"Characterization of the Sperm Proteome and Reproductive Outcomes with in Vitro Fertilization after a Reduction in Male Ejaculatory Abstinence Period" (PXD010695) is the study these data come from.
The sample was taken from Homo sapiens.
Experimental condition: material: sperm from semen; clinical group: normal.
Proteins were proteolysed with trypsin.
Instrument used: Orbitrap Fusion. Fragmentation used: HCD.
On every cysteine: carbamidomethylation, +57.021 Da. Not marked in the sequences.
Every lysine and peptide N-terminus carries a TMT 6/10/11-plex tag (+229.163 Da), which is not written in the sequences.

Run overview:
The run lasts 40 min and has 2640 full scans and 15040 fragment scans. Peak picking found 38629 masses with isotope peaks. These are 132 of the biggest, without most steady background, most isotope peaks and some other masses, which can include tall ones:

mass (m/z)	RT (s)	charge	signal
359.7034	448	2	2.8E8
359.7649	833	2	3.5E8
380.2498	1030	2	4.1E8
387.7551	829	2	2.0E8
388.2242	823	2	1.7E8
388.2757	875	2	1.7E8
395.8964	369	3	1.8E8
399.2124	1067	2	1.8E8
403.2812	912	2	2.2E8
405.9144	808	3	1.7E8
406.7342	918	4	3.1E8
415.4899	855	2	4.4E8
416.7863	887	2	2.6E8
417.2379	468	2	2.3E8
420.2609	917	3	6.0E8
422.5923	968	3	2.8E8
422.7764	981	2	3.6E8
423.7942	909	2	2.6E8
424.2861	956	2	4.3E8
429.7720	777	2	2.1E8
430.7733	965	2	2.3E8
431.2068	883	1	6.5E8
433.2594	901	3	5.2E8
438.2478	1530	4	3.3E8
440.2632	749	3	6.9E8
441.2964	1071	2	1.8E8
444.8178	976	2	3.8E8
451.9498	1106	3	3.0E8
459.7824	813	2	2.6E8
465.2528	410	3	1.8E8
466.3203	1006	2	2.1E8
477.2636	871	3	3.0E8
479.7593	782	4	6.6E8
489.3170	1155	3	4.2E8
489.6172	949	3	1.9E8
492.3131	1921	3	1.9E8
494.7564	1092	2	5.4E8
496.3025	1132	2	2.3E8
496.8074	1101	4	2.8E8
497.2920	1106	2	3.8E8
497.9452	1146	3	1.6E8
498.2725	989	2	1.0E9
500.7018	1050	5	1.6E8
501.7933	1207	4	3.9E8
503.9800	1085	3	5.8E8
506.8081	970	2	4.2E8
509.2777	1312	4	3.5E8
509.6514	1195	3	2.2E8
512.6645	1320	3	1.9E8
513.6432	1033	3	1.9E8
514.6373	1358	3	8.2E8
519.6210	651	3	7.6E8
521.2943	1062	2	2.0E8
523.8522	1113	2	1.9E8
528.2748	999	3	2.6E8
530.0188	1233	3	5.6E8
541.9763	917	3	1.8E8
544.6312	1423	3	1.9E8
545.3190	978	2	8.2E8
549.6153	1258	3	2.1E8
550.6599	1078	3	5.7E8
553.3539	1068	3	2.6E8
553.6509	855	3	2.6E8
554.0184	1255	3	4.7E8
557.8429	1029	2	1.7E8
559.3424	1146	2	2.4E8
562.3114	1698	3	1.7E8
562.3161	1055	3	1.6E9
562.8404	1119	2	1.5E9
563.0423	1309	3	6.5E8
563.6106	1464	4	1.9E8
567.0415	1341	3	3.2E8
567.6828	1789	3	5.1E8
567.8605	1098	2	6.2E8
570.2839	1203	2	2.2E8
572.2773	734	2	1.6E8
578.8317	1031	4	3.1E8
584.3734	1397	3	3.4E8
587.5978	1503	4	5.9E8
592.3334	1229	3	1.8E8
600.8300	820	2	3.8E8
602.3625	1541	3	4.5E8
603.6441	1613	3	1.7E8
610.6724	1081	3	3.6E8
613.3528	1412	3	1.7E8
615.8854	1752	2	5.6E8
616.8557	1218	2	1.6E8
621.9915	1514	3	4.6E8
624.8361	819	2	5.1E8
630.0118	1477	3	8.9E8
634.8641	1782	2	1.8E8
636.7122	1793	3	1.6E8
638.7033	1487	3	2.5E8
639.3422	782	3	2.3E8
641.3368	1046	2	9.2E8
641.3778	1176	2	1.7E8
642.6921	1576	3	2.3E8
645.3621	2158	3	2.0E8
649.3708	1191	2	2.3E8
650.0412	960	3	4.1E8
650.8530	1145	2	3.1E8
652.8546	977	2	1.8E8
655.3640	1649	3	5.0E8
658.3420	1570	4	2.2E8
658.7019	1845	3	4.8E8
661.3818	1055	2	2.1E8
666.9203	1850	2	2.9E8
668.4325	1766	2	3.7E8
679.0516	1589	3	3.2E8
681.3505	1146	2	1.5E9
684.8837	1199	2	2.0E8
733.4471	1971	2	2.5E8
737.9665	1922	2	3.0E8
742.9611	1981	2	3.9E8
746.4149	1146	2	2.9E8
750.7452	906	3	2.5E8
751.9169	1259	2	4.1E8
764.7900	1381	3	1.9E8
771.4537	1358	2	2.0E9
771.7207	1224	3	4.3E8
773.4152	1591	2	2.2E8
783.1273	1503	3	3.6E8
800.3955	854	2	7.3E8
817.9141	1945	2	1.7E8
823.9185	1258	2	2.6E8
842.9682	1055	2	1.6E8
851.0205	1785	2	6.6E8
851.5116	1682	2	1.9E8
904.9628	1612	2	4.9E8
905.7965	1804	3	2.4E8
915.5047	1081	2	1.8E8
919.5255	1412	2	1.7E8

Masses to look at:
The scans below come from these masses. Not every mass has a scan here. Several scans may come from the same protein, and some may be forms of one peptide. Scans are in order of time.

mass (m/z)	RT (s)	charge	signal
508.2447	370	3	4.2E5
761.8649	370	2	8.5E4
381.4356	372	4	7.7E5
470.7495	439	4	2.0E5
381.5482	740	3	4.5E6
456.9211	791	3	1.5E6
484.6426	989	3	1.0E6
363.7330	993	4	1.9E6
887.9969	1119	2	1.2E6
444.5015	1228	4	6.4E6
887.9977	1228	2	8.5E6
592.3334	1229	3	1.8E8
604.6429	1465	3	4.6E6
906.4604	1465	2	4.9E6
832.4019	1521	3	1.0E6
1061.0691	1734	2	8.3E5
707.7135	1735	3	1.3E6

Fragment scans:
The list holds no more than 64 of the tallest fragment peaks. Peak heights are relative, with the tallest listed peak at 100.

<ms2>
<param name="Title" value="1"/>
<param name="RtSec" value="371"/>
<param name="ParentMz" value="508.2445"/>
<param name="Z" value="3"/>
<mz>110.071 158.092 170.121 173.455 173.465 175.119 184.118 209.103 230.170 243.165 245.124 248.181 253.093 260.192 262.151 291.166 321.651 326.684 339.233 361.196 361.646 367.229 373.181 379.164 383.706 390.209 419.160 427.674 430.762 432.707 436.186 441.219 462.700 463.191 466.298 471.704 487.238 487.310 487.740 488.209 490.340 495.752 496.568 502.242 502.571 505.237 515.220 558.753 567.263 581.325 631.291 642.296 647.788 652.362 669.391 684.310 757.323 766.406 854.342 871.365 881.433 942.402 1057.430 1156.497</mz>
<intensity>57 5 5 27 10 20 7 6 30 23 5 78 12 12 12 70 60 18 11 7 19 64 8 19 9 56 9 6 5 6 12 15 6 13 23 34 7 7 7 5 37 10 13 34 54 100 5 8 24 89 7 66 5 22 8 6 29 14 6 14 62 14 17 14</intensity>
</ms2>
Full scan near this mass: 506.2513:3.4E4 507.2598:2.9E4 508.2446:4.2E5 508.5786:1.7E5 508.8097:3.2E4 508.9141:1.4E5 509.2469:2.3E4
Ranking:
  HVDANDHDQSR, 99%
From: Semenogelin-1 (SEMG1, P04279)
Annotation: imm(H) (110.071) | y1-NH3 (158.092) | y1 (175.119) | b1 2+ (184.118) | tag ion (230.170) | y2-NH3 (245.124) | internal DH (253.093) | y2 (262.151) | b3 2+ (291.166) | y5 2+ (321.651) | b4 2+ (326.684) | a1 (339.233) | b1 (367.229) | y3-NH3 (373.181) | y6 2+ (379.164) | b5 2+ (383.706) | y3 (390.209) | y7-NH3 2+ (427.674) | b6-NH3 2+ (432.707) | y7 2+ (436.186) | b6 2+ (441.219) | y8-H2O 2+ (462.700) | y8-NH3 2+ (463.191) | b2 (466.298) | y8 2+ (471.704) | y4-NH3 (488.209) | prec-H2O 3+ (502.242) | prec-NH3 3+ (502.571) | y4 (505.237) | b8-NH3 2+ (558.753) | b8 2+ (567.263) | b3 (581.325) | b9 2+ (631.291) | y5 (642.296) | b4 (652.362) | y6 (757.323) | b5 (766.406) | y7-NH3 (854.342) | y7 (871.365) | b6 (881.433) | y8 (942.402) | y9 (1057.430) | y10 (1156.497)

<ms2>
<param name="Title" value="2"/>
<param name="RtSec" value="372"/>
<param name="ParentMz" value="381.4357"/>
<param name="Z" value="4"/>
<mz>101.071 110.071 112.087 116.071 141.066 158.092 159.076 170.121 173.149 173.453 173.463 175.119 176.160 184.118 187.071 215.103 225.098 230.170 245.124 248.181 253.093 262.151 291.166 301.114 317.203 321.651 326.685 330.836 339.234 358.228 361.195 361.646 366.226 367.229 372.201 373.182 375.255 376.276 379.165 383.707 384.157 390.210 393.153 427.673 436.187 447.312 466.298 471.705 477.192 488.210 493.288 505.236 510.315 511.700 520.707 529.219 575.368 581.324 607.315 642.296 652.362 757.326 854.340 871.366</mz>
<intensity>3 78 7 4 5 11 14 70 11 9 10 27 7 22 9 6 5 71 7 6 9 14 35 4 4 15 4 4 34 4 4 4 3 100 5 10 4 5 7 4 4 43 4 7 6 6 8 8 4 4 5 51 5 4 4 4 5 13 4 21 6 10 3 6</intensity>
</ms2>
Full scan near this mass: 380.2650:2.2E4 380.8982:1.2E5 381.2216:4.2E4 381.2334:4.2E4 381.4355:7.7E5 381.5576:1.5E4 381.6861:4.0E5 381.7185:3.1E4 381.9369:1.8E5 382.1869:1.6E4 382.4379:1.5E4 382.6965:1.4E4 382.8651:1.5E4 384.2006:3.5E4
Same neutral mass as scan 1, at another charge and at about the same time. The peaks in common include that scan's y4, y5, y5 2+, y6, y6 2+, y7, y7 2+ and y8 2+.
Ranking:
  HVDANDHDQSR, 99%
From: Semenogelin-1 (SEMG1, P04279)
Annotation: imm(Q) (101.071) | imm(H) (110.071) | imm(R-NH3) (112.087) | y1-NH3 (158.092) | internal DA-CO (159.076) | y1 (175.119) | b1 2+ (184.118) | internal DA (187.071) | internal VD (215.103) | internal DH-CO (225.098) | tag ion (230.170) | y2-NH3 (245.124) | internal DH (253.093) | y2 (262.151) | b3 2+ (291.166) | internal DAN (301.114) | y5 2+ (321.651) | b4 2+ (326.685) | a1 (339.234) | b1 (367.229) | y3-H2O (372.201) | y3-NH3 (373.182) | y6 2+ (379.165) | b5 2+ (383.707) | y3 (390.210) | y7-NH3 2+ (427.673) | y7 2+ (436.187) | b2 (466.298) | y8 2+ (471.705) | y4-NH3 (488.210) | y4 (505.236) | y9-NH3 2+ (520.707) | y9 2+ (529.219) | b3 (581.324) | y5 (642.296) | b4 (652.362) | y6 (757.326) | y7-NH3 (854.340) | y7 (871.366)

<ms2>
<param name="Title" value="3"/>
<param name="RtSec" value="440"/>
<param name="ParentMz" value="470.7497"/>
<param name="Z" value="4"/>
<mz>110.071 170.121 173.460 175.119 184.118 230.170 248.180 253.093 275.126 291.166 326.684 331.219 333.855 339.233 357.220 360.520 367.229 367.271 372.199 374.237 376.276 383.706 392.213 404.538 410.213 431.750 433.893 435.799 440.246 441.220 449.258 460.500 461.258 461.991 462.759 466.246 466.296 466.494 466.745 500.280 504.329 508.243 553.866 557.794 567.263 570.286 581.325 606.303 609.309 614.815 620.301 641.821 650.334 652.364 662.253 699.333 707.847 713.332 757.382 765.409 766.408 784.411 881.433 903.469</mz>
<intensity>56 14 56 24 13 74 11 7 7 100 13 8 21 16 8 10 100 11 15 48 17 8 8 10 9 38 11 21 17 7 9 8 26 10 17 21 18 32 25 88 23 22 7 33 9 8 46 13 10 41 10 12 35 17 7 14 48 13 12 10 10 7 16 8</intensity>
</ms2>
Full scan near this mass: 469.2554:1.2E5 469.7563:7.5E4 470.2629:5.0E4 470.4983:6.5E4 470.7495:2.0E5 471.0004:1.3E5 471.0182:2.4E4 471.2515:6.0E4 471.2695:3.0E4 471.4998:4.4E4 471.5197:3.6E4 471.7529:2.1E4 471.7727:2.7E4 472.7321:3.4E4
Against scan 2, this peptide measures about 357.26 Da heavier. The peaks in common include that scan's b1, b1 2+, b2, b3, b3 2+, b4, b4 2+ and b5 2+. Shifted by that mass, divided by the ion's charge: that scan's y5 2+ to 500.280 (y6 2+ here), y6 2+ to 557.794 (y7 2+ here), y7 2+ to 614.815 (y8 2+ here), y8 2+ to 650.334 (y9 2+ here), y9 2+ to 707.847 (y10 2+ here).
Ranking:
  HVDANDHDQSRK, 99%
From: Semenogelin-1 (SEMG1, P04279)
Annotation: imm(H) (110.071) | b1 2+ (184.118) | tag ion (230.170) | internal DH (253.093) | b3 2+ (291.166) | b4 2+ (326.684) | y6 3+ (333.855) | a1 (339.233) | b1 (367.229) | y7 3+ (372.199) | y4 2+ (374.237) | y1 (376.276) | b5 2+ (383.706) | y8 3+ (410.213) | y5 2+ (431.750) | y9 3+ (433.893) | b6 2+ (441.220) | prec-H2O 4+ (466.246) | b2 (466.296) | prec-NH3 4+ (466.494) | prec-NH3 4+ 13C (466.745) | y6 2+ (500.280) | y7 2+ (557.794) | b8 2+ (567.263) | b3 (581.325) | y8-NH3 2+ (606.303) | y8 2+ (614.815) | y9-NH3 2+ (641.821) | y9 2+ (650.334) | b4 (652.364) | y10-NH3 2+ (699.333) | y10 2+ (707.847) | y11 2+ (757.382) | b5 (766.408) | b6 (881.433)

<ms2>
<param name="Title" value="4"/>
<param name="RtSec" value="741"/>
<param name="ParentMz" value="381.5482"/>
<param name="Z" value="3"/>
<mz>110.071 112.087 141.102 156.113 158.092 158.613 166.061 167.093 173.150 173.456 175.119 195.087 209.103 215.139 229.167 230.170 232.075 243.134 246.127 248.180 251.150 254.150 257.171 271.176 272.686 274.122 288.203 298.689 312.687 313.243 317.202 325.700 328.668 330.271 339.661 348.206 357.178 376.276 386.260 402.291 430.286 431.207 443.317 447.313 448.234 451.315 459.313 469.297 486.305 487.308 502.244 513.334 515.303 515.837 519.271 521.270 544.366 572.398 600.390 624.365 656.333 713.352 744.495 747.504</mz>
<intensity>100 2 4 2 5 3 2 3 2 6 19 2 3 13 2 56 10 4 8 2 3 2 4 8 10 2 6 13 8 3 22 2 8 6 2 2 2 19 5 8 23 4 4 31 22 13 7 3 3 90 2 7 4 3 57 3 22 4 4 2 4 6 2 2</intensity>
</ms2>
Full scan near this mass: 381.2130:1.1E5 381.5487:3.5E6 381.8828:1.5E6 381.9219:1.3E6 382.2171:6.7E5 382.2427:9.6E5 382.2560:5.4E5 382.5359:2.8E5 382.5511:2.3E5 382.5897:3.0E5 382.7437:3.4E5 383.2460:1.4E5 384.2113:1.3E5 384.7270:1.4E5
Ranking:
  SLGHACIR, 99%
From: Palmitoyl-protein thioesterase ABHD10, mitochondrial (ABHD10, Q9NUJ1)
Annotation: imm(H) (110.071) | imm(R-NH3) (112.087) | y1-NH3 (158.092) | internal GH-CO (167.093) | y1 (175.119) | internal GH (195.087) | internal HA (209.103) | tag ion (230.170) | internal AC (232.075) | internal CI-CO (246.127) | y2-NH3 (271.176) | internal CI (274.122) | y2 (288.203) | b4 2+ (312.687) | b1 (317.202) | y5 2+ (328.668) | b5 2+ (348.206) | y6 2+ (357.178) | a2 (402.291) | b2 (430.286) | y3-NH3 (431.207) | y3 (448.234) | a3 (459.313) | b3-H2O (469.297) | b3 (487.308) | y4-NH3 (502.244) | y4 (519.271) | b4 (624.365) | y5 (656.333) | y6 (713.352)

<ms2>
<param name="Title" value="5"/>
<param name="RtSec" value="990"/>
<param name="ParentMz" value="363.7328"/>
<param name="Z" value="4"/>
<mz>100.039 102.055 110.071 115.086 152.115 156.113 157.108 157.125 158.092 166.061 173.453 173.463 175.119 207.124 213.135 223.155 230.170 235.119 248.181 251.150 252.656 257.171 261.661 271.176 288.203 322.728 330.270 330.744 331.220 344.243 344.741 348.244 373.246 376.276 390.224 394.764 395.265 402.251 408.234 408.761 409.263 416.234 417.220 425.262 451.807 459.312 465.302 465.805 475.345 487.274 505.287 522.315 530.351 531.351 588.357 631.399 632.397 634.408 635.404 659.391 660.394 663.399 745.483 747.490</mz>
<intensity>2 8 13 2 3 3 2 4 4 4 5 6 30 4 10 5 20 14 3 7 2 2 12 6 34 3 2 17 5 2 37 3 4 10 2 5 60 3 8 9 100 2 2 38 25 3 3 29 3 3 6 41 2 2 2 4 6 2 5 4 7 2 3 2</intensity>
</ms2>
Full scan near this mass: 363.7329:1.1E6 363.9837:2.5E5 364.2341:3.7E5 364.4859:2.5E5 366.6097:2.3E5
Ranking:
  TKELPHLR, 99%
From: Unconventional myosin-Va (MYO5A, Q9Y4I1)
Annotation: imm(E) (102.055) | imm(H) (110.071) | y1-H2O (157.108) | y1-NH3 (158.092) | y1 (175.119) | internal PH-CO (207.124) | y3 2+ (213.135) | internal HL-CO (223.155) | tag ion (230.170) | internal PH (235.119) | internal HL (251.150) | y4 2+ (261.661) | y2-NH3 (271.176) | y2 (288.203) | b1 (331.220) | b2 2+ (344.741) | y3-NH3 (408.234) | b3 2+ (409.263) | y3 (425.262) | b4 2+ (465.805) | y4-NH3 (505.287) | y4 (522.315) | y5 (635.404)

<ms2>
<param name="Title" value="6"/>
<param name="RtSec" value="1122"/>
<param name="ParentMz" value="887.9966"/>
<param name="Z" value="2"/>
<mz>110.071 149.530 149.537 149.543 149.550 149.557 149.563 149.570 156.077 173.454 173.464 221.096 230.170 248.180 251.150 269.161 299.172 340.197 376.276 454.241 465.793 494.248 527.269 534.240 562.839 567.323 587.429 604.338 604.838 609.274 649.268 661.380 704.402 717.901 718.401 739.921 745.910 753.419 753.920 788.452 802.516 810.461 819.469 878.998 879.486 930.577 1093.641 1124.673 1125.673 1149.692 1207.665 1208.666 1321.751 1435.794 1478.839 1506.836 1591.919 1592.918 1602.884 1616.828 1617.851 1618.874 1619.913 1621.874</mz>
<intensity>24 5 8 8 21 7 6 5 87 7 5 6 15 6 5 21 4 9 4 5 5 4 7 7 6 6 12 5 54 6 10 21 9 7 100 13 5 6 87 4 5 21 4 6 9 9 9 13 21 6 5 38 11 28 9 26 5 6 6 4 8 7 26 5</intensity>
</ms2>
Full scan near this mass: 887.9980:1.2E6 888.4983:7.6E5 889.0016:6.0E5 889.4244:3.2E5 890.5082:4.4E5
Ranking:
  KSQQYDLNALH, 99%
From: Semenogelin-1 (SEMG1, P04279) (or a close relative)
Annotation: imm(H) (110.071) | y1 (156.077) | tag ion (230.170) | y2-H2O (251.150) | y2 (269.161) | internal LNA (299.172) | y3 (340.197) | y4 (454.241) | y5 (567.323) | b1 (587.429) | b6 2+ (604.838) | b7 2+ (661.380) | b8 2+ (718.401) | b9 2+ (753.920) | b3 (802.516) | b10 2+ (810.461) | prec-H2O 2+ (878.998) | prec-NH3 2+ (879.486) | b4 (930.577) | b5 (1093.641) | b6 (1208.666) | b7 (1321.751) | b8 (1435.794) | a9 (1478.839) | b9 (1506.836) | a10 (1591.919) | a10 13C (1592.918) | b10-NH3 (1602.884) | b10 (1619.913)

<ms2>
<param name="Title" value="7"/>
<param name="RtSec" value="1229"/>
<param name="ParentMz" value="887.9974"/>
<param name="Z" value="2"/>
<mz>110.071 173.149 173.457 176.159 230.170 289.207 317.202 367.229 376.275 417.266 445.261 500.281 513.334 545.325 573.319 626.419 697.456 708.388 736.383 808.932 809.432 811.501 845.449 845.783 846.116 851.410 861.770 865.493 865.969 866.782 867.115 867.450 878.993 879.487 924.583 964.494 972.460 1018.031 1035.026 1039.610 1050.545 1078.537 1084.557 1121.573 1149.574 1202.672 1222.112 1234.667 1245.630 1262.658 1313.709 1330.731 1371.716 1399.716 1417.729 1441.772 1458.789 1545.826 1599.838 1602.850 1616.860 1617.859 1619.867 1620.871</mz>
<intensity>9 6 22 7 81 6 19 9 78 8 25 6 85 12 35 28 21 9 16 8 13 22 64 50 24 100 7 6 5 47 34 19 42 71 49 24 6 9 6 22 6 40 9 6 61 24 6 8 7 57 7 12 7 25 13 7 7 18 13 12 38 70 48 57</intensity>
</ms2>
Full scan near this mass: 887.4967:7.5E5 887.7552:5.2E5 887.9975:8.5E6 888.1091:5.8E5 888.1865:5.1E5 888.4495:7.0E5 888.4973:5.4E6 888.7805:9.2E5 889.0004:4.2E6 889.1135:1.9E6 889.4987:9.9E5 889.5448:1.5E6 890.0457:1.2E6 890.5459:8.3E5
Ranking:
  SQQYDLNALHK, 99%
From: Semenogelin-1 (SEMG1, P04279) (or a close relative)
Annotation: imm(H) (110.071) | tag ion (230.170) | a1 (289.207) | b1 (317.202) | y1 (376.275) | a2 (417.266) | b2 (445.261) | y2 (513.334) | a3 (545.325) | b3 (573.319) | y3 (626.419) | y4 (697.456) | a4 (708.388) | b4 (736.383) | y5 (811.501) | b5 (851.410) | prec-H2O 2+ (878.993) | prec-NH3 2+ (879.487) | y6 (924.583) | b6 (964.494) | y7 (1039.610) | a7 (1050.545) | b7 (1078.537) | a8 (1121.573) | b8 (1149.574) | y8 (1202.672) | a9 (1234.667) | b9-NH3 (1245.630) | b9 (1262.658) | y9-NH3 (1313.709) | y9 (1330.731) | a10 (1371.716) | b10 (1399.716) | y10-NH3 (1441.772) | y10 (1458.789)

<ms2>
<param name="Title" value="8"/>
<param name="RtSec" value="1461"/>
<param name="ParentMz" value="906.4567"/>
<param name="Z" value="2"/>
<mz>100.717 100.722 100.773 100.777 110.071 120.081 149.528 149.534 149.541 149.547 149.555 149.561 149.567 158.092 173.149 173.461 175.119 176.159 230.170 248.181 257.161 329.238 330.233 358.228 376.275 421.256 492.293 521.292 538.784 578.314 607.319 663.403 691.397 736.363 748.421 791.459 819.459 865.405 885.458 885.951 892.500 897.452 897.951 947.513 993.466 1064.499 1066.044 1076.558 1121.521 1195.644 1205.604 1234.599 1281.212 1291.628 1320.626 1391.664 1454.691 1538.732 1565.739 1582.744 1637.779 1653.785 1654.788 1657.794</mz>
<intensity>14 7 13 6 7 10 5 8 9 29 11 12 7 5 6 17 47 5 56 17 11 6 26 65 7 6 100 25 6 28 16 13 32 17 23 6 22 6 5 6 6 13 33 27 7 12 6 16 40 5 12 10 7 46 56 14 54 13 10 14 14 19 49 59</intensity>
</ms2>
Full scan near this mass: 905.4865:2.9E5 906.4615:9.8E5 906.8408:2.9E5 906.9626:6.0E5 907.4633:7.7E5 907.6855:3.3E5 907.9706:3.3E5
Ranking:
  QYGLGAQEEDAFVR, 99%
From: Peroxisomal membrane protein 11C (PEX11G, Q96HA9)
Annotation: imm(F) (120.081) | y1-NH3 (158.092) | y1 (175.119) | tag ion (230.170) | y2-NH3 (257.161) | a1 (330.233) | b1 (358.228) | y3 (421.256) | y4 (492.293) | b2 (521.292) | b3 (578.314) | y5 (607.319) | a4 (663.403) | b4 (691.397) | y6 (736.363) | b5 (748.421) | a6 (791.459) | b6 (819.459) | y7 (865.405) | prec-H2O 2+ (897.452) | prec-NH3 2+ (897.951) | b7 (947.513) | y8 (993.466) | y9 (1064.499) | b8 (1076.558) | y10 (1121.521) | b9 (1205.604) | y11 (1234.599) | y12 (1291.628) | b10 (1320.626) | b11 (1391.664) | y13 (1454.691) | b12 (1538.732)

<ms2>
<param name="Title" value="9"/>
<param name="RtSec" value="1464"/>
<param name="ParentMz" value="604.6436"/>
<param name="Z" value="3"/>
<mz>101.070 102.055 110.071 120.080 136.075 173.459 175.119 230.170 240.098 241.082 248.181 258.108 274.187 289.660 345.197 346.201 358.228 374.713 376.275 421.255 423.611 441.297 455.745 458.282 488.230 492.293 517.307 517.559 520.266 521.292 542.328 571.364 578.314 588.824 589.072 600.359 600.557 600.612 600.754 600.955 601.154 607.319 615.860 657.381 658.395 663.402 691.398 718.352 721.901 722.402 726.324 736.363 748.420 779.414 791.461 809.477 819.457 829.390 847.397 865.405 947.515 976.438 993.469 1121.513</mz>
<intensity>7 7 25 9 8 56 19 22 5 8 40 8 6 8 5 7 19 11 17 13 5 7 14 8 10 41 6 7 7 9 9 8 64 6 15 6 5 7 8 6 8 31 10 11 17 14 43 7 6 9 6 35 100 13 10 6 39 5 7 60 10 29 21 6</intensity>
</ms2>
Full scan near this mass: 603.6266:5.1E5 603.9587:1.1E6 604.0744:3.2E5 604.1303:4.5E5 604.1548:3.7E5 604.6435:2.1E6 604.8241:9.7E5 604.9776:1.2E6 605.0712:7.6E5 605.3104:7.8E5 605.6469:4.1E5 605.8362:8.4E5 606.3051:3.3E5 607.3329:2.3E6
Same neutral mass as scan 8, at another charge and at about the same time. The peaks in common include scan 8's y1, y3, y4, y5, y6, y7, y8 and y10.
Ranking:
  QYGLGAQEEDAFVR, 99%
From: Peroxisomal membrane protein 11C (PEX11G, Q96HA9)
Annotation: imm(Q) (101.070) | imm(E) (102.055) | imm(F) (120.080) | imm(Y) (136.075) | y1 (175.119) | tag ion (230.170) | internal QE-H2O (240.098) | internal QE (258.108) | y2 (274.187) | b1 (358.228) | y3 (421.255) | y8-H2O 2+ (488.230) | y4 (492.293) | b2 (521.292) | b3 (578.314) | y5 (607.319) | a4 (663.402) | b4 (691.398) | y6-H2O (718.352) | y6 (736.363) | b5 (748.420) | a6 (791.461) | b6 (819.457) | y7-H2O (847.397) | y7 (865.405) | b7 (947.515) | y8-NH3 (976.438) | y8 (993.469) | y10 (1121.513)

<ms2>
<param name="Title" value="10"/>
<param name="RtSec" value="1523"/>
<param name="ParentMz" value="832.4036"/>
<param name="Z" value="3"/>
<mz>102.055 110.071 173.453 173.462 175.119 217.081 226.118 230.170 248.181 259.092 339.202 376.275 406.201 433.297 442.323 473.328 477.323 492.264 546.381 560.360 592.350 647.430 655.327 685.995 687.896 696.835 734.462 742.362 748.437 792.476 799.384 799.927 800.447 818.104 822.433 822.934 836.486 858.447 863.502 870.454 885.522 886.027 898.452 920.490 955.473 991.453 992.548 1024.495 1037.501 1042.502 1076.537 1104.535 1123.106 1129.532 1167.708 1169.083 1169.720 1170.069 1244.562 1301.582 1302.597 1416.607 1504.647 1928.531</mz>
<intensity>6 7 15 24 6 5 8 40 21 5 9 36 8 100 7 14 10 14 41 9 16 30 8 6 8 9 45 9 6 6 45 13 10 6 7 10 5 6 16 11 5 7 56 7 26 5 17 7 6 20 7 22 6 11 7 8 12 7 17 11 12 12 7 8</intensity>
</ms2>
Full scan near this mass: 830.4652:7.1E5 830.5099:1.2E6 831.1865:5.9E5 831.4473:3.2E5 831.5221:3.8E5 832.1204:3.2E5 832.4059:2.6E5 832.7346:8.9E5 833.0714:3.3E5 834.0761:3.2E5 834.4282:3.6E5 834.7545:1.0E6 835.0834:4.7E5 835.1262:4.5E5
Ranking:
  FDYSGVGSSDGNSEESTLGK picked at isotope +1, 70%
  FDYSGVGSSDGN[Deamidated]SEESTLGK, 20%
Either deamidation, or the instrument picked a heavier isotope.
From: Palmitoyl-protein thioesterase ABHD10, mitochondrial (ABHD10, Q9NUJ1)
Annotation, taking the likeliest candidate: imm(E) (102.055) | internal SE (217.081) | tag ion (230.170) | internal EE (259.092) | y1 (376.275) | y2 (433.297) | b2 (492.264) | y3 (546.381) | y4 (647.430) | b3 (655.327) | y5 (734.462) | b4 (742.362) | b5 (799.384) | y6 (863.502) | a6 (870.454) | b6 (898.452) | b7 (955.473) | y7 (992.548) | b8-H2O (1024.495) | b8 (1042.502) | b9 (1129.532) | b10 (1244.562) | b11 (1301.582)

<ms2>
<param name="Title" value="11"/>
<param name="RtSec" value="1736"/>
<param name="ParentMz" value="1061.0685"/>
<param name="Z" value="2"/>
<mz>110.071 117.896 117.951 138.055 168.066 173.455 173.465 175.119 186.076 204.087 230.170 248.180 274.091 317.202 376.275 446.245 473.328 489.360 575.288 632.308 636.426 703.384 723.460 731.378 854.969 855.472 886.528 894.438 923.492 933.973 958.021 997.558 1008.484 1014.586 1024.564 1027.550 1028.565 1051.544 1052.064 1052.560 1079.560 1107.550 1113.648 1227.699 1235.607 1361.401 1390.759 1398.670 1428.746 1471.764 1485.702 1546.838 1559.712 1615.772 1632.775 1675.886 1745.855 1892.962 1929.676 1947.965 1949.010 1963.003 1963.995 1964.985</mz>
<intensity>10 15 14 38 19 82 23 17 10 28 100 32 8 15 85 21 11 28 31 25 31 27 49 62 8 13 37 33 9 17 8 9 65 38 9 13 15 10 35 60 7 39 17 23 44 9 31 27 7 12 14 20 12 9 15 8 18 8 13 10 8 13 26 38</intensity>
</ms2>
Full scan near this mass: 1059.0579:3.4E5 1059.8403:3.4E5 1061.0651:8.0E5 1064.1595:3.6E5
Ranking:
  SEEGVYNVQYSFIK, 99%
From: Palmitoyl-protein thioesterase ABHD10, mitochondrial (ABHD10, Q9NUJ1)
Annotation: tag ion (230.170) | b1 (317.202) | y1 (376.275) | b2 (446.245) | y2 (489.360) | b3 (575.288) | b4 (632.308) | y3 (636.426) | a5 (703.384) | y4 (723.460) | b5 (731.378) | y5 (886.528) | b6 (894.438) | y6-NH3 (997.558) | b7 (1008.484) | y6 (1014.586) | prec-H2O 2+ (1052.064) | prec-NH3 2+ (1052.560) | a8 (1079.560) | b8 (1107.550) | y7 (1113.648) | y8 (1227.699) | b9 (1235.607) | y9 (1390.759) | b10 (1398.670) | b11 (1485.702) | y11 (1546.838) | b12 (1632.775) | y12 (1675.886) | b13 (1745.855)

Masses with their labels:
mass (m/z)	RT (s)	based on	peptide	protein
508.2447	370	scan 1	HVDANDHDQSR	SEMG1
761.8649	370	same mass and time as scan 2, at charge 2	HVDANDHDQSR	SEMG1
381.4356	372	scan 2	HVDANDHDQSR	SEMG1
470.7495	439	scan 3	HVDANDHDQSRK	SEMG1
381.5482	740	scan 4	SLGHACIR	ABHD10
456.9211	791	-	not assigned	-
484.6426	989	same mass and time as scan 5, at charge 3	TKELPHLR	MYO5A
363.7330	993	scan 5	TKELPHLR	MYO5A
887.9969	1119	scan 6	KSQQYDLNALH	SEMG1 (or a close relative)
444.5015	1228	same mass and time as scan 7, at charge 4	SQQYDLNALHK	SEMG1 (or a close relative)
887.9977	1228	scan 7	SQQYDLNALHK	SEMG1 (or a close relative)
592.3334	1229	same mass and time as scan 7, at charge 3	SQQYDLNALHK	SEMG1 (or a close relative)
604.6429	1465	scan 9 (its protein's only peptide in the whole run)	QYGLGAQEEDAFVR	PEX11G (rests on one peptide)
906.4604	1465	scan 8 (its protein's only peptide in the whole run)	QYGLGAQEEDAFVR	PEX11G (rests on one peptide)
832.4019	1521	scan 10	FDYSGVGSSDGNSEESTLGK picked at isotope +1 (uncertain)	ABHD10
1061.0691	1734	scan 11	SEEGVYNVQYSFIK	ABHD10
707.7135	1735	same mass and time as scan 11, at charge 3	SEEGVYNVQYSFIK	ABHD10

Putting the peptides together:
- Scans 1, 2, 3, 6 and 7: 4 peptides of Semenogelin-1 (SEMG1, P04279). These scans cover residues 70-92 of its 462 residues. 2 of the peptides could also come from a close relative.
- Scans 4, 10 and 11: 3 peptides of Palmitoyl-protein thioesterase ABHD10, mitochondrial (ABHD10, Q9NUJ1). These scans cover residues 102-129 and 210-223 of its 306 residues.